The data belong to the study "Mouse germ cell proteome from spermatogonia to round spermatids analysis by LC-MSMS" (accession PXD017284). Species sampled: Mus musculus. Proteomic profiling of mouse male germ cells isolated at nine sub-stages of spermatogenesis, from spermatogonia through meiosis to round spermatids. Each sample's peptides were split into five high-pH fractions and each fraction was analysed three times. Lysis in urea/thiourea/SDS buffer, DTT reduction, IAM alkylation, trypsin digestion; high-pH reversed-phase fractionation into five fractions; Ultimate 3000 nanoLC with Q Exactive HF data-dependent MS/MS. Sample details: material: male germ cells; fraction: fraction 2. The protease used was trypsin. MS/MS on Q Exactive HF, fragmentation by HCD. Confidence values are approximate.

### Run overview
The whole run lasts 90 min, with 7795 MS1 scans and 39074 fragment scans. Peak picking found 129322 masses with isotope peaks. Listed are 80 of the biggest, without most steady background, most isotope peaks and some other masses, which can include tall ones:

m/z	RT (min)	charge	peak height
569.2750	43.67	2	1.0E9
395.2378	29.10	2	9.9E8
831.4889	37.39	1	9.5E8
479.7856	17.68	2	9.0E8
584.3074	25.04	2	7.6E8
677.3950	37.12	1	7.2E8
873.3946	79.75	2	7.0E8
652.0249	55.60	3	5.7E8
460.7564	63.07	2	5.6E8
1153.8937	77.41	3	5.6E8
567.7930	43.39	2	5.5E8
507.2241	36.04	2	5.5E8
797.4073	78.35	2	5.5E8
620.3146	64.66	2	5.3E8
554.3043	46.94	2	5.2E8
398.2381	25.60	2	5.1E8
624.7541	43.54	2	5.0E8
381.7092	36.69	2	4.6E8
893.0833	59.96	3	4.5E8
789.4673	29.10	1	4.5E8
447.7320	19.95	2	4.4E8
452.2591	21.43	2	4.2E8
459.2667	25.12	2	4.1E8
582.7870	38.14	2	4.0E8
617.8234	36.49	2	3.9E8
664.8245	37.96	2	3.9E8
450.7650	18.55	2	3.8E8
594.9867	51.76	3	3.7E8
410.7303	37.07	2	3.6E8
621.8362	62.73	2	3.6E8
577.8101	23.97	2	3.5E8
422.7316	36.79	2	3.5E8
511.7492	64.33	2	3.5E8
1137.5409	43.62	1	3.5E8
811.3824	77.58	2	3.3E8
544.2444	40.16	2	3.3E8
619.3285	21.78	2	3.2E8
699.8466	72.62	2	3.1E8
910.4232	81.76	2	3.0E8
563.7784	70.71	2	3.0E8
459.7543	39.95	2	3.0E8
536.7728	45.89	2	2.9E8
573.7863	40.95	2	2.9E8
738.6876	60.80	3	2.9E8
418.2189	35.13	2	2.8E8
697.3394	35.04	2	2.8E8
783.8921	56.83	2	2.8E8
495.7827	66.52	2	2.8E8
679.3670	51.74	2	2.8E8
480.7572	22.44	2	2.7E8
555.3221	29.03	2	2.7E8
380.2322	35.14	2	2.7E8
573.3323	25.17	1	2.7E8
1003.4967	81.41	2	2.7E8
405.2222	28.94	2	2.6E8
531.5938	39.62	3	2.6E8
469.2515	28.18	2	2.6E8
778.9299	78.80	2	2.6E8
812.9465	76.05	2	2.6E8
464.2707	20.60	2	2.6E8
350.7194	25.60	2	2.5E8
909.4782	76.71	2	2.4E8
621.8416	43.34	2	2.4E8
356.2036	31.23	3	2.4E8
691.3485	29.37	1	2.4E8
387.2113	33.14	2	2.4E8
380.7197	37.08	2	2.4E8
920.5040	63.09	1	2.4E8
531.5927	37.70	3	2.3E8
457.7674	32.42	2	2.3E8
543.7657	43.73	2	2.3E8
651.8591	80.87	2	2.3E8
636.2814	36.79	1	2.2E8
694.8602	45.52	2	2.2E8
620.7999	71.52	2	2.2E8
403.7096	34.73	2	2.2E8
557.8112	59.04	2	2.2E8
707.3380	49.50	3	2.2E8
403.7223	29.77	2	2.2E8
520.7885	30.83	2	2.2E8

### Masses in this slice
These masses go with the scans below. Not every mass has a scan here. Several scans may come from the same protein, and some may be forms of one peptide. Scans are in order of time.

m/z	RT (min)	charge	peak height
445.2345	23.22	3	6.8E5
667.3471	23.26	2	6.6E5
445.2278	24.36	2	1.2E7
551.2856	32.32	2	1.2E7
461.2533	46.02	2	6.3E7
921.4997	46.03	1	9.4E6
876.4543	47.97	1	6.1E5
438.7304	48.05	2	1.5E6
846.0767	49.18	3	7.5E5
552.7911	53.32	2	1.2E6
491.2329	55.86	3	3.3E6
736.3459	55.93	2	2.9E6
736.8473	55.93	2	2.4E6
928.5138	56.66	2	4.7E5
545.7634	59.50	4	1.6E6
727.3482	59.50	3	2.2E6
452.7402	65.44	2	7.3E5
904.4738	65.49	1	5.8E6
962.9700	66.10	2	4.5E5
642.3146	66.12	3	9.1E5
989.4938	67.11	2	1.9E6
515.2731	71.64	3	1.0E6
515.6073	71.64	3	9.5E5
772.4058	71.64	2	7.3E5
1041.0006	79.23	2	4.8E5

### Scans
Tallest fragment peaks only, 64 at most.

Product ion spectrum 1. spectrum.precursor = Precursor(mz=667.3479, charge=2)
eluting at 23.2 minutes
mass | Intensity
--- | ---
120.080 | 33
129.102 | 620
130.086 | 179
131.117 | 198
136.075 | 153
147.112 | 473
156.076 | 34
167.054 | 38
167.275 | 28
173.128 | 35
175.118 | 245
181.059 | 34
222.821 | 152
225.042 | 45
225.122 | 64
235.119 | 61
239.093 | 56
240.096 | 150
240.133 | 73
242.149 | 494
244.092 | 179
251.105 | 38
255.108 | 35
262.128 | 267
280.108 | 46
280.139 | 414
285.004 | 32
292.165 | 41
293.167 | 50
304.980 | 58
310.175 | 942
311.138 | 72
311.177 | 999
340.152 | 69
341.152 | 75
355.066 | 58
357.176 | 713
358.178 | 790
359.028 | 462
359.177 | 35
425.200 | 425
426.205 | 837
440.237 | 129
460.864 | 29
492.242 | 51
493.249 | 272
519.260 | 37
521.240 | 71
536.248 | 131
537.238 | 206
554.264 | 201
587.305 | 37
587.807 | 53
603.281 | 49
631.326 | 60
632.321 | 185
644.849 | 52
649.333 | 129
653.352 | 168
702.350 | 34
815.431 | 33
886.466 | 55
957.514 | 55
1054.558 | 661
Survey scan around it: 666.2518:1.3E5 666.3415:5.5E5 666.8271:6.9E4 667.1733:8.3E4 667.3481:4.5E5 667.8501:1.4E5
Fragment assignments:
* 175.118 = y1
* 262.128 = b3-H2O
* 280.139 = b3
* 359.177 = b4-H2O
* 519.260 = b6
* 587.305 = y13-H2O++
* 587.807 = y13-H2O++ isotope
* 603.281 = y7
* 702.350 = y8
* 815.431 = y9
* 886.466 = y10
* 957.514 = y11
* 1054.558 = y12
Candidate: AAHPAAIVAAGGGDR
Confidence: 99%
From: A-kinase anchoring protein 17A (Akap17a, A0AAA9WW07)

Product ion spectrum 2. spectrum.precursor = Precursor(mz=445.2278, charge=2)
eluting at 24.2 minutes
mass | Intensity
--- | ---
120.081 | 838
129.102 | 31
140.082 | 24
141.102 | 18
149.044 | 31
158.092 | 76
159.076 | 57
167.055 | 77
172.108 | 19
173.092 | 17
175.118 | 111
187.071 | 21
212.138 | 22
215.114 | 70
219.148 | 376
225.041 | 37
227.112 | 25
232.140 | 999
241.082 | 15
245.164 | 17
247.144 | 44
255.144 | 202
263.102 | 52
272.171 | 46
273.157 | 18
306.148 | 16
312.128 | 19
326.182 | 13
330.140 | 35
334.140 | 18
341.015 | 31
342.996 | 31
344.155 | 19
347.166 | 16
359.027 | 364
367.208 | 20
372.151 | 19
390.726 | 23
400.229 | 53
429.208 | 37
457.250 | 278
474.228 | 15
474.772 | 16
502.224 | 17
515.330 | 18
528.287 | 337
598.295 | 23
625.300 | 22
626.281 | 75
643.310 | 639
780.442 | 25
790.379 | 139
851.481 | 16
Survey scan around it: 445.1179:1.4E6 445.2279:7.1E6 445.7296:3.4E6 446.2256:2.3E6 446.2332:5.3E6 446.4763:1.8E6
Fragment assignments:
* 120.081 = imm(F)
* 158.092 = y1-NH3
* 159.076 = EG-CO internal
* 175.118 = y1
* 187.071 = EG internal
* 215.114 = y2-NH3
* 219.148 = a2
* 232.140 = y2
* 247.144 = b2
* 326.182 = b3-H2O
* 372.151 = QEGG internal
* 502.224 = FPQE internal
* 625.300 = y6-H2O
* 626.281 = y6-NH3
* 643.310 = y6
* 790.379 = y7
Candidate: VFPQEGGR
Confidence: 70%
Alternatives: VFGTYFR (15%)
The evidence is split between these peptides.
From: INO80 complex subunit E (Ino80e, A0A0U1RP99), if the peptide is right

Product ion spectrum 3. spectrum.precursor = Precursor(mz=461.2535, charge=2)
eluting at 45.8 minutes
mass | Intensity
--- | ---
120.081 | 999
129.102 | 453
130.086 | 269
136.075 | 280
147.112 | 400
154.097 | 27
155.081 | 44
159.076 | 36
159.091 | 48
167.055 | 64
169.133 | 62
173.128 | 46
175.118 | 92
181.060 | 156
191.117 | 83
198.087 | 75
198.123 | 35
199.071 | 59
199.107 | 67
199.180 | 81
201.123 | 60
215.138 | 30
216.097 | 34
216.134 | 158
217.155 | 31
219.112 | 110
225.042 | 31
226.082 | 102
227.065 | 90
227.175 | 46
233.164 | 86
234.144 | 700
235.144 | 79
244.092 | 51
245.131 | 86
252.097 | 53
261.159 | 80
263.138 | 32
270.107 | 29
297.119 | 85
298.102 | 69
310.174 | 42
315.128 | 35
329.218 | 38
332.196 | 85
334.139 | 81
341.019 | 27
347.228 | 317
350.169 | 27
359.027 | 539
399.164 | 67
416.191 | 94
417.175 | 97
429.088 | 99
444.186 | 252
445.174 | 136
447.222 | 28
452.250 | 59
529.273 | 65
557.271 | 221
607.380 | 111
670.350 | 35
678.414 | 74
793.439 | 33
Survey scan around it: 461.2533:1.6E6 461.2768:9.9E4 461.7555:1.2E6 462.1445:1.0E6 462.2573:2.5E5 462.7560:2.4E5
Fragment assignments:
* 120.081 = imm(F)
* 129.102 = y1-H2O
* 130.086 = y1-NH3
* 147.112 = y1
* 173.128 = LS-CO internal
* 191.117 = AF-CO internal
* 199.180 = LL-CO internal
* 201.123 = LS internal
* 216.097 = a2
* 216.134 = y2-H2O
* 219.112 = AF internal
* 226.082 = b2-H2O
* 227.065 = b2-NH3
* 227.175 = LL internal
* 233.164 = FL-CO internal
* 234.144 = y2
* 244.092 = b2
* 261.159 = FL internal
* 297.119 = b3-H2O
* 298.102 = b3-NH3
* 315.128 = b3
* 329.218 = y3-H2O
* 332.196 = AFL internal
* 334.139 = DAF internal
* 347.228 = y3
* 444.186 = b4-H2O
* 445.174 = b4-NH3
* 447.222 = DAFL internal
* 452.250 = precursor-H2O++
* 557.271 = b5-H2O
* 607.380 = y5
* 670.350 = b6-H2O
* 678.414 = y6
* 793.439 = y7
Candidate: QDAFLLSK
Confidence: 99%
From: Thimet oligopeptidase (Thop1, Q8C1A5)

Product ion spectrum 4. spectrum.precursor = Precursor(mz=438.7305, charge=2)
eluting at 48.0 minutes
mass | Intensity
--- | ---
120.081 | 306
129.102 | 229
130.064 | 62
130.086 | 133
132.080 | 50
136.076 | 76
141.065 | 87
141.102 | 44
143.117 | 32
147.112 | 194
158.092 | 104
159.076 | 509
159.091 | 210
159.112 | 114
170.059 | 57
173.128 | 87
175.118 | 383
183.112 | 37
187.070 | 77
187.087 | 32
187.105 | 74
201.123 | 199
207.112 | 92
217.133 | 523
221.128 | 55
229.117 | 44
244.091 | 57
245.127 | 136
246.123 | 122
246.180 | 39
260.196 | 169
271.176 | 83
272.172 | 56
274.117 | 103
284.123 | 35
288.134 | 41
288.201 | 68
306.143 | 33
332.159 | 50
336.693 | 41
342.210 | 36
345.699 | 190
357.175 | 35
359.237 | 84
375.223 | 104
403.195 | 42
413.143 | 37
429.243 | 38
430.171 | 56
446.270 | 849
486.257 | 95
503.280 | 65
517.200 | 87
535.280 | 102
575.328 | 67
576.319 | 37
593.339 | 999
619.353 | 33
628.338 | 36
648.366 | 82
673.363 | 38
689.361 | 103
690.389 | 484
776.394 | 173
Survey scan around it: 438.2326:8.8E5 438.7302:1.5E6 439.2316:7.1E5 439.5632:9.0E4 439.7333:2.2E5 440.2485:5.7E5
Fragment assignments:
* 120.081 = imm(F)
* 158.092 = y1-NH3
* 159.076 = a2
* 175.118 = y1
* 187.070 = b2
* 217.133 = PF-CO internal
* 245.127 = PF internal
* 271.176 = y2-NH3
* 284.123 = b3
* 288.134 = FSA-H2O internal
* 288.201 = y2
* 306.143 = FSA internal
* 332.159 = PFS internal
* 336.693 = y6-H2O++
* 342.210 = y3-NH3
* 345.699 = y6++
* 359.237 = y3
* 403.195 = APFS internal
* 429.243 = y4-NH3
* 446.270 = y4
* 575.328 = y5-H2O
* 593.339 = y5
* 673.363 = y6-NH3
* 690.389 = y6
Candidate: DAPFSALR
Confidence: 99%
From: A-kinase anchoring protein 17A (Akap17a, A0AAA9WW07)

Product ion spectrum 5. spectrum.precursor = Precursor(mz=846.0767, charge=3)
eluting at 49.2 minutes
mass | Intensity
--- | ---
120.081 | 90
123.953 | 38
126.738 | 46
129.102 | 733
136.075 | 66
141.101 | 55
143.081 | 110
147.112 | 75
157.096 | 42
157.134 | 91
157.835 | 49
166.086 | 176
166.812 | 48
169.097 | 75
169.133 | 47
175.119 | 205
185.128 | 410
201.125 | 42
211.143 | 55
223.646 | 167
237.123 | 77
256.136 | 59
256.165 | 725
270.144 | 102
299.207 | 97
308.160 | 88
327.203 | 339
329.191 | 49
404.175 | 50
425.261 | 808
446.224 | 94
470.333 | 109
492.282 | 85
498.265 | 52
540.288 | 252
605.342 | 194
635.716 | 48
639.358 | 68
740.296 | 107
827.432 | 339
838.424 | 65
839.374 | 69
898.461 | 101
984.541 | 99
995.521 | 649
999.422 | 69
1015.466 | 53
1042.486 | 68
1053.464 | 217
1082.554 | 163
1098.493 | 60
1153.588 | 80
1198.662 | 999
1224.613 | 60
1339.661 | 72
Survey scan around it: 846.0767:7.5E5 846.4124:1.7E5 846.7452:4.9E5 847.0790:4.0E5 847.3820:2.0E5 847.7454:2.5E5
Fragment assignments:
* 175.119 = y1
* 425.261 = y3
* 498.265 = y9++
* 540.288 = y4
* 639.358 = y5
* 827.432 = y7
* 898.461 = y8
* 995.521 = y9
* 999.422 = b10
* 1082.554 = y10
* 1098.493 = b11
* 1153.588 = y11
* 1224.613 = y12
* 1339.661 = y13
Candidate: MKPPAAC(+57.02)AGDVVDAASPASTVN(+0.98)HLR
Confidence: 98%
From: Thimet oligopeptidase (Thop1, Q8C1A5)

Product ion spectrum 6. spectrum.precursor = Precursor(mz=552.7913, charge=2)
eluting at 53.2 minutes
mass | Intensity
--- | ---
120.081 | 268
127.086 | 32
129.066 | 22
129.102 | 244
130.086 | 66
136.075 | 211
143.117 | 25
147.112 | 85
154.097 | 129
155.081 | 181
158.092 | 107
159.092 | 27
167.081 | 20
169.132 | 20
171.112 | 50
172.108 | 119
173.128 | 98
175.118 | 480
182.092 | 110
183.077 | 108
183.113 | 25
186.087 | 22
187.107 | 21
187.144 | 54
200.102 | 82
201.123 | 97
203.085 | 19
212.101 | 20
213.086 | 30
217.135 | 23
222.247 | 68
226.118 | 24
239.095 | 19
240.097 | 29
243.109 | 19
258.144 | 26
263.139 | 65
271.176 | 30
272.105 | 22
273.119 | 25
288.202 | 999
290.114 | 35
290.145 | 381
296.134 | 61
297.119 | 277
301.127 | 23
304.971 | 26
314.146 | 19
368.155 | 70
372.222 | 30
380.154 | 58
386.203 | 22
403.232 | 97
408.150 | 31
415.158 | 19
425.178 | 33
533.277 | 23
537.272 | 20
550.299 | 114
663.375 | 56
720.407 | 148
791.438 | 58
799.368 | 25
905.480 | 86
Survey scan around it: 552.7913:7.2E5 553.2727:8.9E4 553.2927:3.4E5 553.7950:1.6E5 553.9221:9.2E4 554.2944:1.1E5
Fragment assignments:
* 120.081 = imm(F)
* 129.066 = AG internal
* 143.117 = GL-CO internal
* 158.092 = y1-NH3
* 171.112 = GL internal
* 172.108 = a2
* 175.118 = y1
* 182.092 = b2-H2O
* 183.077 = b2-NH3
* 186.087 = AN internal
* 200.102 = b2
* 243.109 = NAG internal
* 271.176 = y2-NH3
* 288.202 = y2
* 296.134 = b3-H2O
* 297.119 = b3-NH3
* 314.146 = b3
* 368.155 = b4-NH3
* 386.203 = y3-NH3
* 403.232 = y3
* 425.178 = b5-NH3
* 533.277 = y4-NH3
* 537.272 = b6-H2O
* 550.299 = y4
* 663.375 = y5
* 720.407 = y6
* 791.438 = y7
* 799.368 = b8-H2O
* 905.480 = y8
Candidate: QANAGLFN(+0.98)LR
Confidence: 99%
From: Thimet oligopeptidase (Thop1, Q8C1A5)

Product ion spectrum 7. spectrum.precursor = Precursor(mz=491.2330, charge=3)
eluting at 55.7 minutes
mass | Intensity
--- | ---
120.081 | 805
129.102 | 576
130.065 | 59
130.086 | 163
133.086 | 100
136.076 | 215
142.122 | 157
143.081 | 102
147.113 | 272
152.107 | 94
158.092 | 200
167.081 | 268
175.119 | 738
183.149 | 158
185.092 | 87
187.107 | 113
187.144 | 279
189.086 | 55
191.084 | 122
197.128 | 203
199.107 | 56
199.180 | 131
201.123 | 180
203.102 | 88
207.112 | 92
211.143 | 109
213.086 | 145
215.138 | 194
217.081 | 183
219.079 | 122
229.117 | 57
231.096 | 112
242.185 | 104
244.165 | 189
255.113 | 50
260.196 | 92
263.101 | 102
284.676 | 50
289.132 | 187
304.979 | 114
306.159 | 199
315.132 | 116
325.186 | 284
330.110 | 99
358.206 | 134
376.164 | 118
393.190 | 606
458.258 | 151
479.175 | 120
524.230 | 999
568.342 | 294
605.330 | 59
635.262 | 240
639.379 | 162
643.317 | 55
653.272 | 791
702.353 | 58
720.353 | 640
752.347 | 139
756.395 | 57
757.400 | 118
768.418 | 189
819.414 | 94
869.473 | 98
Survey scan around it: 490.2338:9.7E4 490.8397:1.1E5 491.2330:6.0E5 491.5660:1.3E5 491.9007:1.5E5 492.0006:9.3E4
Fragment assignments:
* 120.081 = imm(F)
* 158.092 = y1-NH3
* 175.119 = y1
* 189.086 = SE-CO internal
* 191.084 = MS-CO internal
* 201.123 = LS internal
* 217.081 = SE internal
* 219.079 = MS internal
* 229.117 = VE internal
* 242.185 = b2
* 263.101 = FD internal
* 289.132 = y2-NH3
* 306.159 = y2
* 376.164 = y3-NH3
* 393.190 = y3
* 458.258 = b4
* 479.175 = SEFD internal
* 524.230 = y4
* 605.330 = b5
* 635.262 = y5-H2O
* 653.272 = y5
* 702.353 = b6-H2O
* 720.353 = b6
* 752.347 = y6
* 819.414 = b7
Candidate: KLSEFDVEMSMR
Confidence: 99%
From: Thimet oligopeptidase (Thop1, Q8C1A5)

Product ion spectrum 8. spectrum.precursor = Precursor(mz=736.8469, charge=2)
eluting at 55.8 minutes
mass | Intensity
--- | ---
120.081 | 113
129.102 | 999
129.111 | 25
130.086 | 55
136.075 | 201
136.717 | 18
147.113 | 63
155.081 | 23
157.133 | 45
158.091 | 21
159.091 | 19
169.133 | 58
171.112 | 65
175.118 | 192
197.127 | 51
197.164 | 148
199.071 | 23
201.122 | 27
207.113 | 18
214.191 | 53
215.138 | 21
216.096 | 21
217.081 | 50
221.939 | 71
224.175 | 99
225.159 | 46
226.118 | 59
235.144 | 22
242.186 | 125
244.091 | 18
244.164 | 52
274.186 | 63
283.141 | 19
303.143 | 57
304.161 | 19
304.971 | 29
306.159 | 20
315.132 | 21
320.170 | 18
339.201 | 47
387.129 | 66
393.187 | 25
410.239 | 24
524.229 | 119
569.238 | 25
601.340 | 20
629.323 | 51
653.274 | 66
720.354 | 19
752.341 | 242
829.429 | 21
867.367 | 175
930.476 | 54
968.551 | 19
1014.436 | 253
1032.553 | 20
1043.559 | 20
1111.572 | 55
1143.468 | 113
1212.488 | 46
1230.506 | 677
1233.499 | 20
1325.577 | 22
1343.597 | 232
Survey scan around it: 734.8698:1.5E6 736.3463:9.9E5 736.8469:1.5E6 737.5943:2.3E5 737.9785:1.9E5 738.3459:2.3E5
Fragment assignments:
* 120.081 = imm(F)
* 158.091 = y1-NH3
* 175.118 = y1
* 199.071 = SE-H2O internal
* 201.122 = LS internal
* 214.191 = a2
* 217.081 = SE internal
* 224.175 = b2-H2O
* 225.159 = b2-NH3
* 242.186 = b2
* 306.159 = y2
* 393.187 = y3
* 524.229 = y4
* 653.274 = y5
* 720.354 = b6
* 752.341 = y6
* 867.367 = y7
* 1014.436 = y8
* 1143.468 = y9
* 1212.488 = y10-H2O
* 1230.506 = y10
* 1325.577 = y11-H2O
* 1343.597 = y11
Candidate: KLSEFDVEMSMR with an M+1 precursor
Confidence: 99%
From: Thimet oligopeptidase (Thop1, Q8C1A5)

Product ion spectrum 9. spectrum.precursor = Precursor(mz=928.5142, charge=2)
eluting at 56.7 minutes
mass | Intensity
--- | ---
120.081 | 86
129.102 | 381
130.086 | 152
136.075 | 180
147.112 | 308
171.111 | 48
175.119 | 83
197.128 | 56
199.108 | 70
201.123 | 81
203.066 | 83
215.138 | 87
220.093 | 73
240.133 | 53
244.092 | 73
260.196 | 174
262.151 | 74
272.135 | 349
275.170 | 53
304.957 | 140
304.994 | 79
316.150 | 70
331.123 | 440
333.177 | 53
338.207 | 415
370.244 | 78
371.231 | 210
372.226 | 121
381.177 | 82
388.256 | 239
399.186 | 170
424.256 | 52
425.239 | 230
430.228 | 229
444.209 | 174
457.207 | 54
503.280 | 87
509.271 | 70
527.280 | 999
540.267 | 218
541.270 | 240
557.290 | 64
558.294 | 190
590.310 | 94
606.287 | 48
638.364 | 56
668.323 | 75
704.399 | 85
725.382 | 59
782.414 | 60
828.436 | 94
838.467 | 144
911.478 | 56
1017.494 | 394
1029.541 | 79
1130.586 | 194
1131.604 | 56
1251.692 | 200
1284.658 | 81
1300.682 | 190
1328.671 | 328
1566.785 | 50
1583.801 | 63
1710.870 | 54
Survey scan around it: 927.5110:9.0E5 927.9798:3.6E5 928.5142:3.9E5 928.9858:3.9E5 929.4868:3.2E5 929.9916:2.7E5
Fragment assignments: none
Candidate: no reliable match

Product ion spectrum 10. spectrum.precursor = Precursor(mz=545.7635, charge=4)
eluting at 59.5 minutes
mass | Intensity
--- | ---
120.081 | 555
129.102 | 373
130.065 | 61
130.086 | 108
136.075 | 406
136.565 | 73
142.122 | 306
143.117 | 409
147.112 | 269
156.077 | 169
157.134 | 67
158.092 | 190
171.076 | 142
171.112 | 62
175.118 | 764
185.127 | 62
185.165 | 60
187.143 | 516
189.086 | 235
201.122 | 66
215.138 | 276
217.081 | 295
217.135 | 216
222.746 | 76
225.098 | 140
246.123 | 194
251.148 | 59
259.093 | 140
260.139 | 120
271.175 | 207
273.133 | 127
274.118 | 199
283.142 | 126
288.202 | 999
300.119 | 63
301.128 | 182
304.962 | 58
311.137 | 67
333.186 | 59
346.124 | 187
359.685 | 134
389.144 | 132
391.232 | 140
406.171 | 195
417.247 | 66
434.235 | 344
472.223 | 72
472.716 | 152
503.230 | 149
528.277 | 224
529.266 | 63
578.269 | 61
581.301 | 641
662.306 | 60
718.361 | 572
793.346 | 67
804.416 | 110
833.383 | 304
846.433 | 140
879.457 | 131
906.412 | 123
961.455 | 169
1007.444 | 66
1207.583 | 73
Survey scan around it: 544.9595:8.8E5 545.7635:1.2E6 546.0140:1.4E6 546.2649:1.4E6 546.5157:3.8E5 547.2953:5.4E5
Fragment assignments:
* 120.081 = imm(F)
* 136.075 = imm(Y)
* 158.092 = y1-NH3
* 171.076 = TS-H2O internal
* 175.118 = y1
* 187.143 = a2
* 189.086 = TS internal
* 215.138 = b2
* 217.081 = SE internal
* 251.148 = LH internal
* 259.093 = EE internal
* 273.133 = HY-CO internal
* 283.142 = YF-CO internal
* 301.128 = HY internal
* 311.137 = YF internal
* 333.186 = y3
* 346.124 = SEE internal
* 359.685 = y6++
* 434.235 = y4
* 472.223 = y8-H2O++
* 472.716 = y8-NH3++
* 581.301 = y5
* 718.361 = y6
* 833.383 = y7
* 961.455 = y8
* 1207.583 = y10
Candidate: ITSEELHYFVQN(+0.98)HFTSAR
Confidence: 99%
From: Cytochrome b-c1 complex subunit 2, mitochondrial (Uqcrc2, Q9DB77)

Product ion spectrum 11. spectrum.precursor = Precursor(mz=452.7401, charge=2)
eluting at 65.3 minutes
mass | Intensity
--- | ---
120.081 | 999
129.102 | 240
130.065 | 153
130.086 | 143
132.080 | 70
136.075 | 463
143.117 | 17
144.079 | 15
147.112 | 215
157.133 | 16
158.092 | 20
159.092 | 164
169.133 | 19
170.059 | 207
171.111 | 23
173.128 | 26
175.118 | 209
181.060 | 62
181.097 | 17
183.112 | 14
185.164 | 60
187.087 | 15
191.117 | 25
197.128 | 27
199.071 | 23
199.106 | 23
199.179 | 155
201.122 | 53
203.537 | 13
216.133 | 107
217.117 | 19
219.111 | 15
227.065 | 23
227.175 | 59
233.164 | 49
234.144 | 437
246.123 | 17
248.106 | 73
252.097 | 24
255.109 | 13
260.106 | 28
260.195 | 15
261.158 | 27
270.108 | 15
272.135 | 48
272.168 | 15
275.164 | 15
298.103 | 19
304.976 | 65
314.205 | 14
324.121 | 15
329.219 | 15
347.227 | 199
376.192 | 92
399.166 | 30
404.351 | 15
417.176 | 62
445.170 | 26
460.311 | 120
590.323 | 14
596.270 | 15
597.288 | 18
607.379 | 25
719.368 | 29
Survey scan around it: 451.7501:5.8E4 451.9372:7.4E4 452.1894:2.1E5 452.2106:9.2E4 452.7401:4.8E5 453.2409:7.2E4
Compared with scan 3, this peptide measures about 17.03 Da lighter. Recurring here: scan 3's y1, y2, y3 and y5. Moved by the same mass: scan 3's b2 to 227.065, b3 to 298.103.
Fragment assignments:
* 120.081 = imm(F)
* 129.102 = y1-H2O
* 130.086 = y1-NH3
* 147.112 = y1
* 173.128 = LS-CO internal
* 183.112 = LS-H2O internal
* 191.117 = AF-CO internal
* 199.071 = a2
* 199.179 = LL-CO internal
* 201.122 = LS internal
* 216.133 = y2-H2O
* 217.117 = y2-NH3
* 219.111 = AF internal
* 227.065 = b2
* 227.175 = LL internal
* 233.164 = FL-CO internal
* 234.144 = y2
* 261.158 = FL internal
* 270.108 = a3
* 298.103 = b3
* 314.205 = LLS internal
* 329.219 = y3-H2O
* 347.227 = y3
* 417.176 = a4
* 445.170 = b4
* 460.311 = y4
* 607.379 = y5
Candidate: (-17.03)-QDAFLLSK
Confidence: 99%
From: Thimet oligopeptidase (Thop1, Q8C1A5)

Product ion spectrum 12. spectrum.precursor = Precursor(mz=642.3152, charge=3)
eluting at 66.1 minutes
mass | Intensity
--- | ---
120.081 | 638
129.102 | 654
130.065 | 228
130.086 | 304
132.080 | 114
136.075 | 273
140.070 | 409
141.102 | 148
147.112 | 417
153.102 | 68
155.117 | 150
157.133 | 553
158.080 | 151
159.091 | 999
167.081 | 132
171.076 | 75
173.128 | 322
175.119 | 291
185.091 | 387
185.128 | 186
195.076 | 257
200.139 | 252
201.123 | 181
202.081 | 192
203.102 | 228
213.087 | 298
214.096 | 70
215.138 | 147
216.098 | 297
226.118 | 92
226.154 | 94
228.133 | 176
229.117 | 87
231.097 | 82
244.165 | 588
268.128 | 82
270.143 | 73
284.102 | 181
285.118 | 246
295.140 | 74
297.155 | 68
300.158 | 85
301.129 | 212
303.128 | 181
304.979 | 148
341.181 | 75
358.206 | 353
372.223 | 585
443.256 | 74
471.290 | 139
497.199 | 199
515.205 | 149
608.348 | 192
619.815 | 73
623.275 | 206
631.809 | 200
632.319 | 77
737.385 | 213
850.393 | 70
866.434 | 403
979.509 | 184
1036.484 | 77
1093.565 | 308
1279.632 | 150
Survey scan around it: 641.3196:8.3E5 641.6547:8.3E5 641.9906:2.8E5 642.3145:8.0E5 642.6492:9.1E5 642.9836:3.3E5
Fragment assignments:
* 129.102 = y1-H2O
* 130.086 = y1-NH3
* 147.112 = y1
* 159.091 = imm(W)
* 203.102 = a2
* 213.087 = b2-H2O
* 226.154 = y2-H2O
* 231.097 = b2
* 244.165 = y2
* 285.118 = TNS-H2O internal
* 303.128 = TNS internal
* 341.181 = y3-NH3
* 358.206 = y3
* 471.290 = y4
* 515.205 = b5-H2O
* 608.348 = y5
* 631.809 = y10-NH3++
* 737.385 = y6
* 866.434 = y7
* 979.509 = y8
* 1093.565 = y9
* 1279.632 = y10
Candidate: ETTNSIWNIEEHINPK
Confidence: 99%
From: Protein O-mannosyl-transferase 2 (Pomt2, Q8BGQ4)

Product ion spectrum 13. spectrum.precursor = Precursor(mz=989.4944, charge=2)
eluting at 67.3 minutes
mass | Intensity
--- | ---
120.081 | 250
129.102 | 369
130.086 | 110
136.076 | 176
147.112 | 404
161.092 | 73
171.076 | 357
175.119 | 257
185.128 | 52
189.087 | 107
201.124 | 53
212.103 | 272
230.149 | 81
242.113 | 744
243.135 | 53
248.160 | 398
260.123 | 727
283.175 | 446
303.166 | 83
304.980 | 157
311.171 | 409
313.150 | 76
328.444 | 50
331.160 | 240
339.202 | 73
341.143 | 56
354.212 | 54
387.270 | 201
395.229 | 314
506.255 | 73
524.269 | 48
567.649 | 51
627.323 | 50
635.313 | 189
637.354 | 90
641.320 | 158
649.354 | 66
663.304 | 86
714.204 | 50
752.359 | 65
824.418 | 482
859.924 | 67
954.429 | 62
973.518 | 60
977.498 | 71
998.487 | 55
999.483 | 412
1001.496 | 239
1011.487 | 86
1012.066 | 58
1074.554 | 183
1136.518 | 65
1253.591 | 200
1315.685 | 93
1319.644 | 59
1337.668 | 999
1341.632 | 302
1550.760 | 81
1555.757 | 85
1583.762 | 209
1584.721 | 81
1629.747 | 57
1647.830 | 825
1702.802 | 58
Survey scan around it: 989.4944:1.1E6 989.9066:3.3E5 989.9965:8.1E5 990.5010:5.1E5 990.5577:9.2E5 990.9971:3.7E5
Fragment assignments: none
Candidate: no confident match

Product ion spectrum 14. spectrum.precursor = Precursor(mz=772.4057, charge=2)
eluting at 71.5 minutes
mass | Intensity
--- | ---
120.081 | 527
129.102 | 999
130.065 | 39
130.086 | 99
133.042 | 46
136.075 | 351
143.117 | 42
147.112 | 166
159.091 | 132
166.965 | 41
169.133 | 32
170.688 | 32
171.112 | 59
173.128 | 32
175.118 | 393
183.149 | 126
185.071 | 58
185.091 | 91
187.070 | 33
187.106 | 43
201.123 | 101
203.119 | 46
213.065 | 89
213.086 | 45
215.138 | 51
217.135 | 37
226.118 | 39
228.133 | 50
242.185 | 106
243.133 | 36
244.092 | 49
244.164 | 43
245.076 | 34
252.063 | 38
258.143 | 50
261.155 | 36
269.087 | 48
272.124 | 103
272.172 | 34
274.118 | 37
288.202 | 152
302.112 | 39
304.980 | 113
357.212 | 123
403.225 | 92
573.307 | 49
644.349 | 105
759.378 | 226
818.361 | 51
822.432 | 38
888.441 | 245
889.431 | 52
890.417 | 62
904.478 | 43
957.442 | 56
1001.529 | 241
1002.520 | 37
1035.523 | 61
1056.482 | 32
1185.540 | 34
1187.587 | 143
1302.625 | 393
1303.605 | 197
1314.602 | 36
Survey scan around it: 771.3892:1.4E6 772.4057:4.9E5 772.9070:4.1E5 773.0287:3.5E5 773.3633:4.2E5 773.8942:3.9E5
Fragment assignments:
* 159.091 = imm(W)
* 175.118 = y1
* 242.185 = b2
* 357.212 = b3
* 403.225 = y3
* 888.441 = y7
* 1001.529 = y8
* 1187.587 = y9
* 1302.625 = y10
Candidate: LKDWIENLEIDR
Confidence: 99%
From: Cholesterol transporter ABCA5 (Abca5, Q8K448)

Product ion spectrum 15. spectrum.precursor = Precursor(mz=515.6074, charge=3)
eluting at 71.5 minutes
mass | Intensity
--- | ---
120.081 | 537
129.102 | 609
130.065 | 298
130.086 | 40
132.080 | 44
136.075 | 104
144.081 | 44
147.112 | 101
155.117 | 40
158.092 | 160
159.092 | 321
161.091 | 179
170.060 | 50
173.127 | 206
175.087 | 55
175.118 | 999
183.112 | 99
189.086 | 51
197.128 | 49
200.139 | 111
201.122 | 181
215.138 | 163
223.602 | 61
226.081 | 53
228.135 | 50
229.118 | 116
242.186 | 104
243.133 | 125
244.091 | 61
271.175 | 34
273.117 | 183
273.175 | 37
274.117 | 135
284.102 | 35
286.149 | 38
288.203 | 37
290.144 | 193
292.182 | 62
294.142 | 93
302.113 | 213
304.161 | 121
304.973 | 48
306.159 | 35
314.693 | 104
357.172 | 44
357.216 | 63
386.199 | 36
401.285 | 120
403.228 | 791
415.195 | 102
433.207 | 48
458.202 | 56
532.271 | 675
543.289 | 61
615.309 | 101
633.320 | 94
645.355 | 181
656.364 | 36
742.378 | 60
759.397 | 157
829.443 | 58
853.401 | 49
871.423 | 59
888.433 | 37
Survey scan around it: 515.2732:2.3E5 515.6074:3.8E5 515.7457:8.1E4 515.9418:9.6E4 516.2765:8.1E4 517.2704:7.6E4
Fragment assignments:
* 158.092 = y1-NH3
* 159.092 = imm(W)
* 175.118 = y1
* 200.139 = NL-CO internal
* 201.122 = ID-CO internal
* 215.138 = IE-CO internal
* 226.081 = EN-H2O internal
* 228.135 = NL internal
* 229.118 = ID internal
* 242.186 = b2
* 243.133 = IE internal
* 244.091 = EN internal
* 273.117 = y2-NH3
* 274.117 = DW-CO internal
* 290.144 = y2
* 302.113 = DW internal
* 357.172 = IEN internal
* 357.216 = b3
* 386.199 = y3-NH3
* 403.228 = y3
* 415.195 = DWI internal
* 532.271 = y4
* 543.289 = b4
* 645.355 = y5
* 742.378 = y6-NH3
* 759.397 = y6
* 888.433 = y7
Candidate: LKDWIENLEIDR with an M+1 precursor
Confidence: 99%
From: Cholesterol transporter ABCA5 (Abca5, Q8K448)

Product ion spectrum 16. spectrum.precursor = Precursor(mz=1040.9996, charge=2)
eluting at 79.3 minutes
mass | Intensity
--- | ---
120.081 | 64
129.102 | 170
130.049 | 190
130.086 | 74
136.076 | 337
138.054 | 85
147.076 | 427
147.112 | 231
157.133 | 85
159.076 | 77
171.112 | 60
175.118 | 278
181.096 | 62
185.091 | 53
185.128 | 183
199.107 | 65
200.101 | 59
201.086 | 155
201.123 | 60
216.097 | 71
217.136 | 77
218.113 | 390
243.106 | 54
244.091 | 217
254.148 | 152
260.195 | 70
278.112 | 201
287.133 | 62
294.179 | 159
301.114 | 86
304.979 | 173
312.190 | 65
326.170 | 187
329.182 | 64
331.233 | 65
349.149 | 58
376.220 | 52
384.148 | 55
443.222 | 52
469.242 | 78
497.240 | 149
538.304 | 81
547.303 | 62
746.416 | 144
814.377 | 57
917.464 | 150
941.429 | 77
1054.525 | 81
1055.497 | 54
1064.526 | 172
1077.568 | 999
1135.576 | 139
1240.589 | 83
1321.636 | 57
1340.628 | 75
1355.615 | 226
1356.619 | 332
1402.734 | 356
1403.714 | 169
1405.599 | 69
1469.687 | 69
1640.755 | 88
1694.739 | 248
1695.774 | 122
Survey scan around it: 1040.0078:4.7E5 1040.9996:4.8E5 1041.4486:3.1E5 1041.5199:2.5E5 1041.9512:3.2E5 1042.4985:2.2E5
Fragment assignments:
* 120.081 = imm(F)
* 136.076 = imm(Y)
* 175.118 = y1
* 278.112 = b2
* 287.133 = ANT internal
* 326.170 = DPL internal
* 349.149 = b3
* 746.416 = y6
* 1077.568 = y9
* 1402.734 = y12
Candidate: YNANTDPLDPSFPVEFVR
Confidence: 90%
From: Protein O-mannosyl-transferase 2 (Pomt2, Q8BGQ4)

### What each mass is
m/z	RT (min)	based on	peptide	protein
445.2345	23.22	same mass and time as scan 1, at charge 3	AAHPAAIVAAGGGDR	Akap17a
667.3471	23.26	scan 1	AAHPAAIVAAGGGDR	Akap17a
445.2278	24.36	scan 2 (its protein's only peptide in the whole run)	VFPQEGGR (uncertain)	Ino80e, if the peptide is right (rests on one peptide)
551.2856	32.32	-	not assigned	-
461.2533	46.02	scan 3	QDAFLLSK	Thop1
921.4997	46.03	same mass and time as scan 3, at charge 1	QDAFLLSK	Thop1
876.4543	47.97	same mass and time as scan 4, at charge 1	DAPFSALR	Akap17a
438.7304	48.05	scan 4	DAPFSALR	Akap17a
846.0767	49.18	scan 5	MKPPAAC(+57.02)AGDVVDAASPASTVN(+0.98)HLR	Thop1
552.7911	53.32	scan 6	QANAGLFN(+0.98)LR	Thop1
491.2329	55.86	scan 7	KLSEFDVEMSMR	Thop1
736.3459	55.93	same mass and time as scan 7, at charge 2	KLSEFDVEMSMR	Thop1
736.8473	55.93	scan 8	KLSEFDVEMSMR with an M+1 precursor	Thop1
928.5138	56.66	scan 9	not assigned	-
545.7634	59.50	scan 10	ITSEELHYFVQN(+0.98)HFTSAR	Uqcrc2
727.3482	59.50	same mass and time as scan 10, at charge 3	ITSEELHYFVQN(+0.98)HFTSAR	Uqcrc2
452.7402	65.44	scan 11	(-17.03)-QDAFLLSK	Thop1
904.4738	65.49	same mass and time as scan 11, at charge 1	(-17.03)-QDAFLLSK	Thop1
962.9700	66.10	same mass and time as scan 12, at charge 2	ETTNSIWNIEEHINPK	Pomt2
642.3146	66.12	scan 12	ETTNSIWNIEEHINPK	Pomt2
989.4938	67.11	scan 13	not assigned	-
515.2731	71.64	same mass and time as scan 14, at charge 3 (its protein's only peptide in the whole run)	LKDWIENLEIDR	Abca5 (rests on one peptide)
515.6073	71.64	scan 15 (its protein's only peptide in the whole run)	LKDWIENLEIDR with an M+1 precursor	Abca5 (rests on one peptide)
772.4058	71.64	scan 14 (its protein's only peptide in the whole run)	LKDWIENLEIDR	Abca5 (rests on one peptide)
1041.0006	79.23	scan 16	YNANTDPLDPSFPVEFVR	Pomt2

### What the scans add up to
- Scans 1 and 4: 2 peptides of A-kinase anchoring protein 17A (Akap17a, A0AAA9WW07). These scans cover residues 63-70 and 631-645 of its 717 residues.
- Scans 3, 5, 6, 7, 8 and 11: 4 peptides of Thimet oligopeptidase (Thop1, Q8C1A5). These scans cover residues 1-25, 104-115, 544-553 and 668-675 of its 687 residues.
- Scans 12 and 16: 2 peptides of Protein O-mannosyl-transferase 2 (Pomt2, Q8BGQ4). These scans cover residues 460-477 and 580-595 of its 820 residues.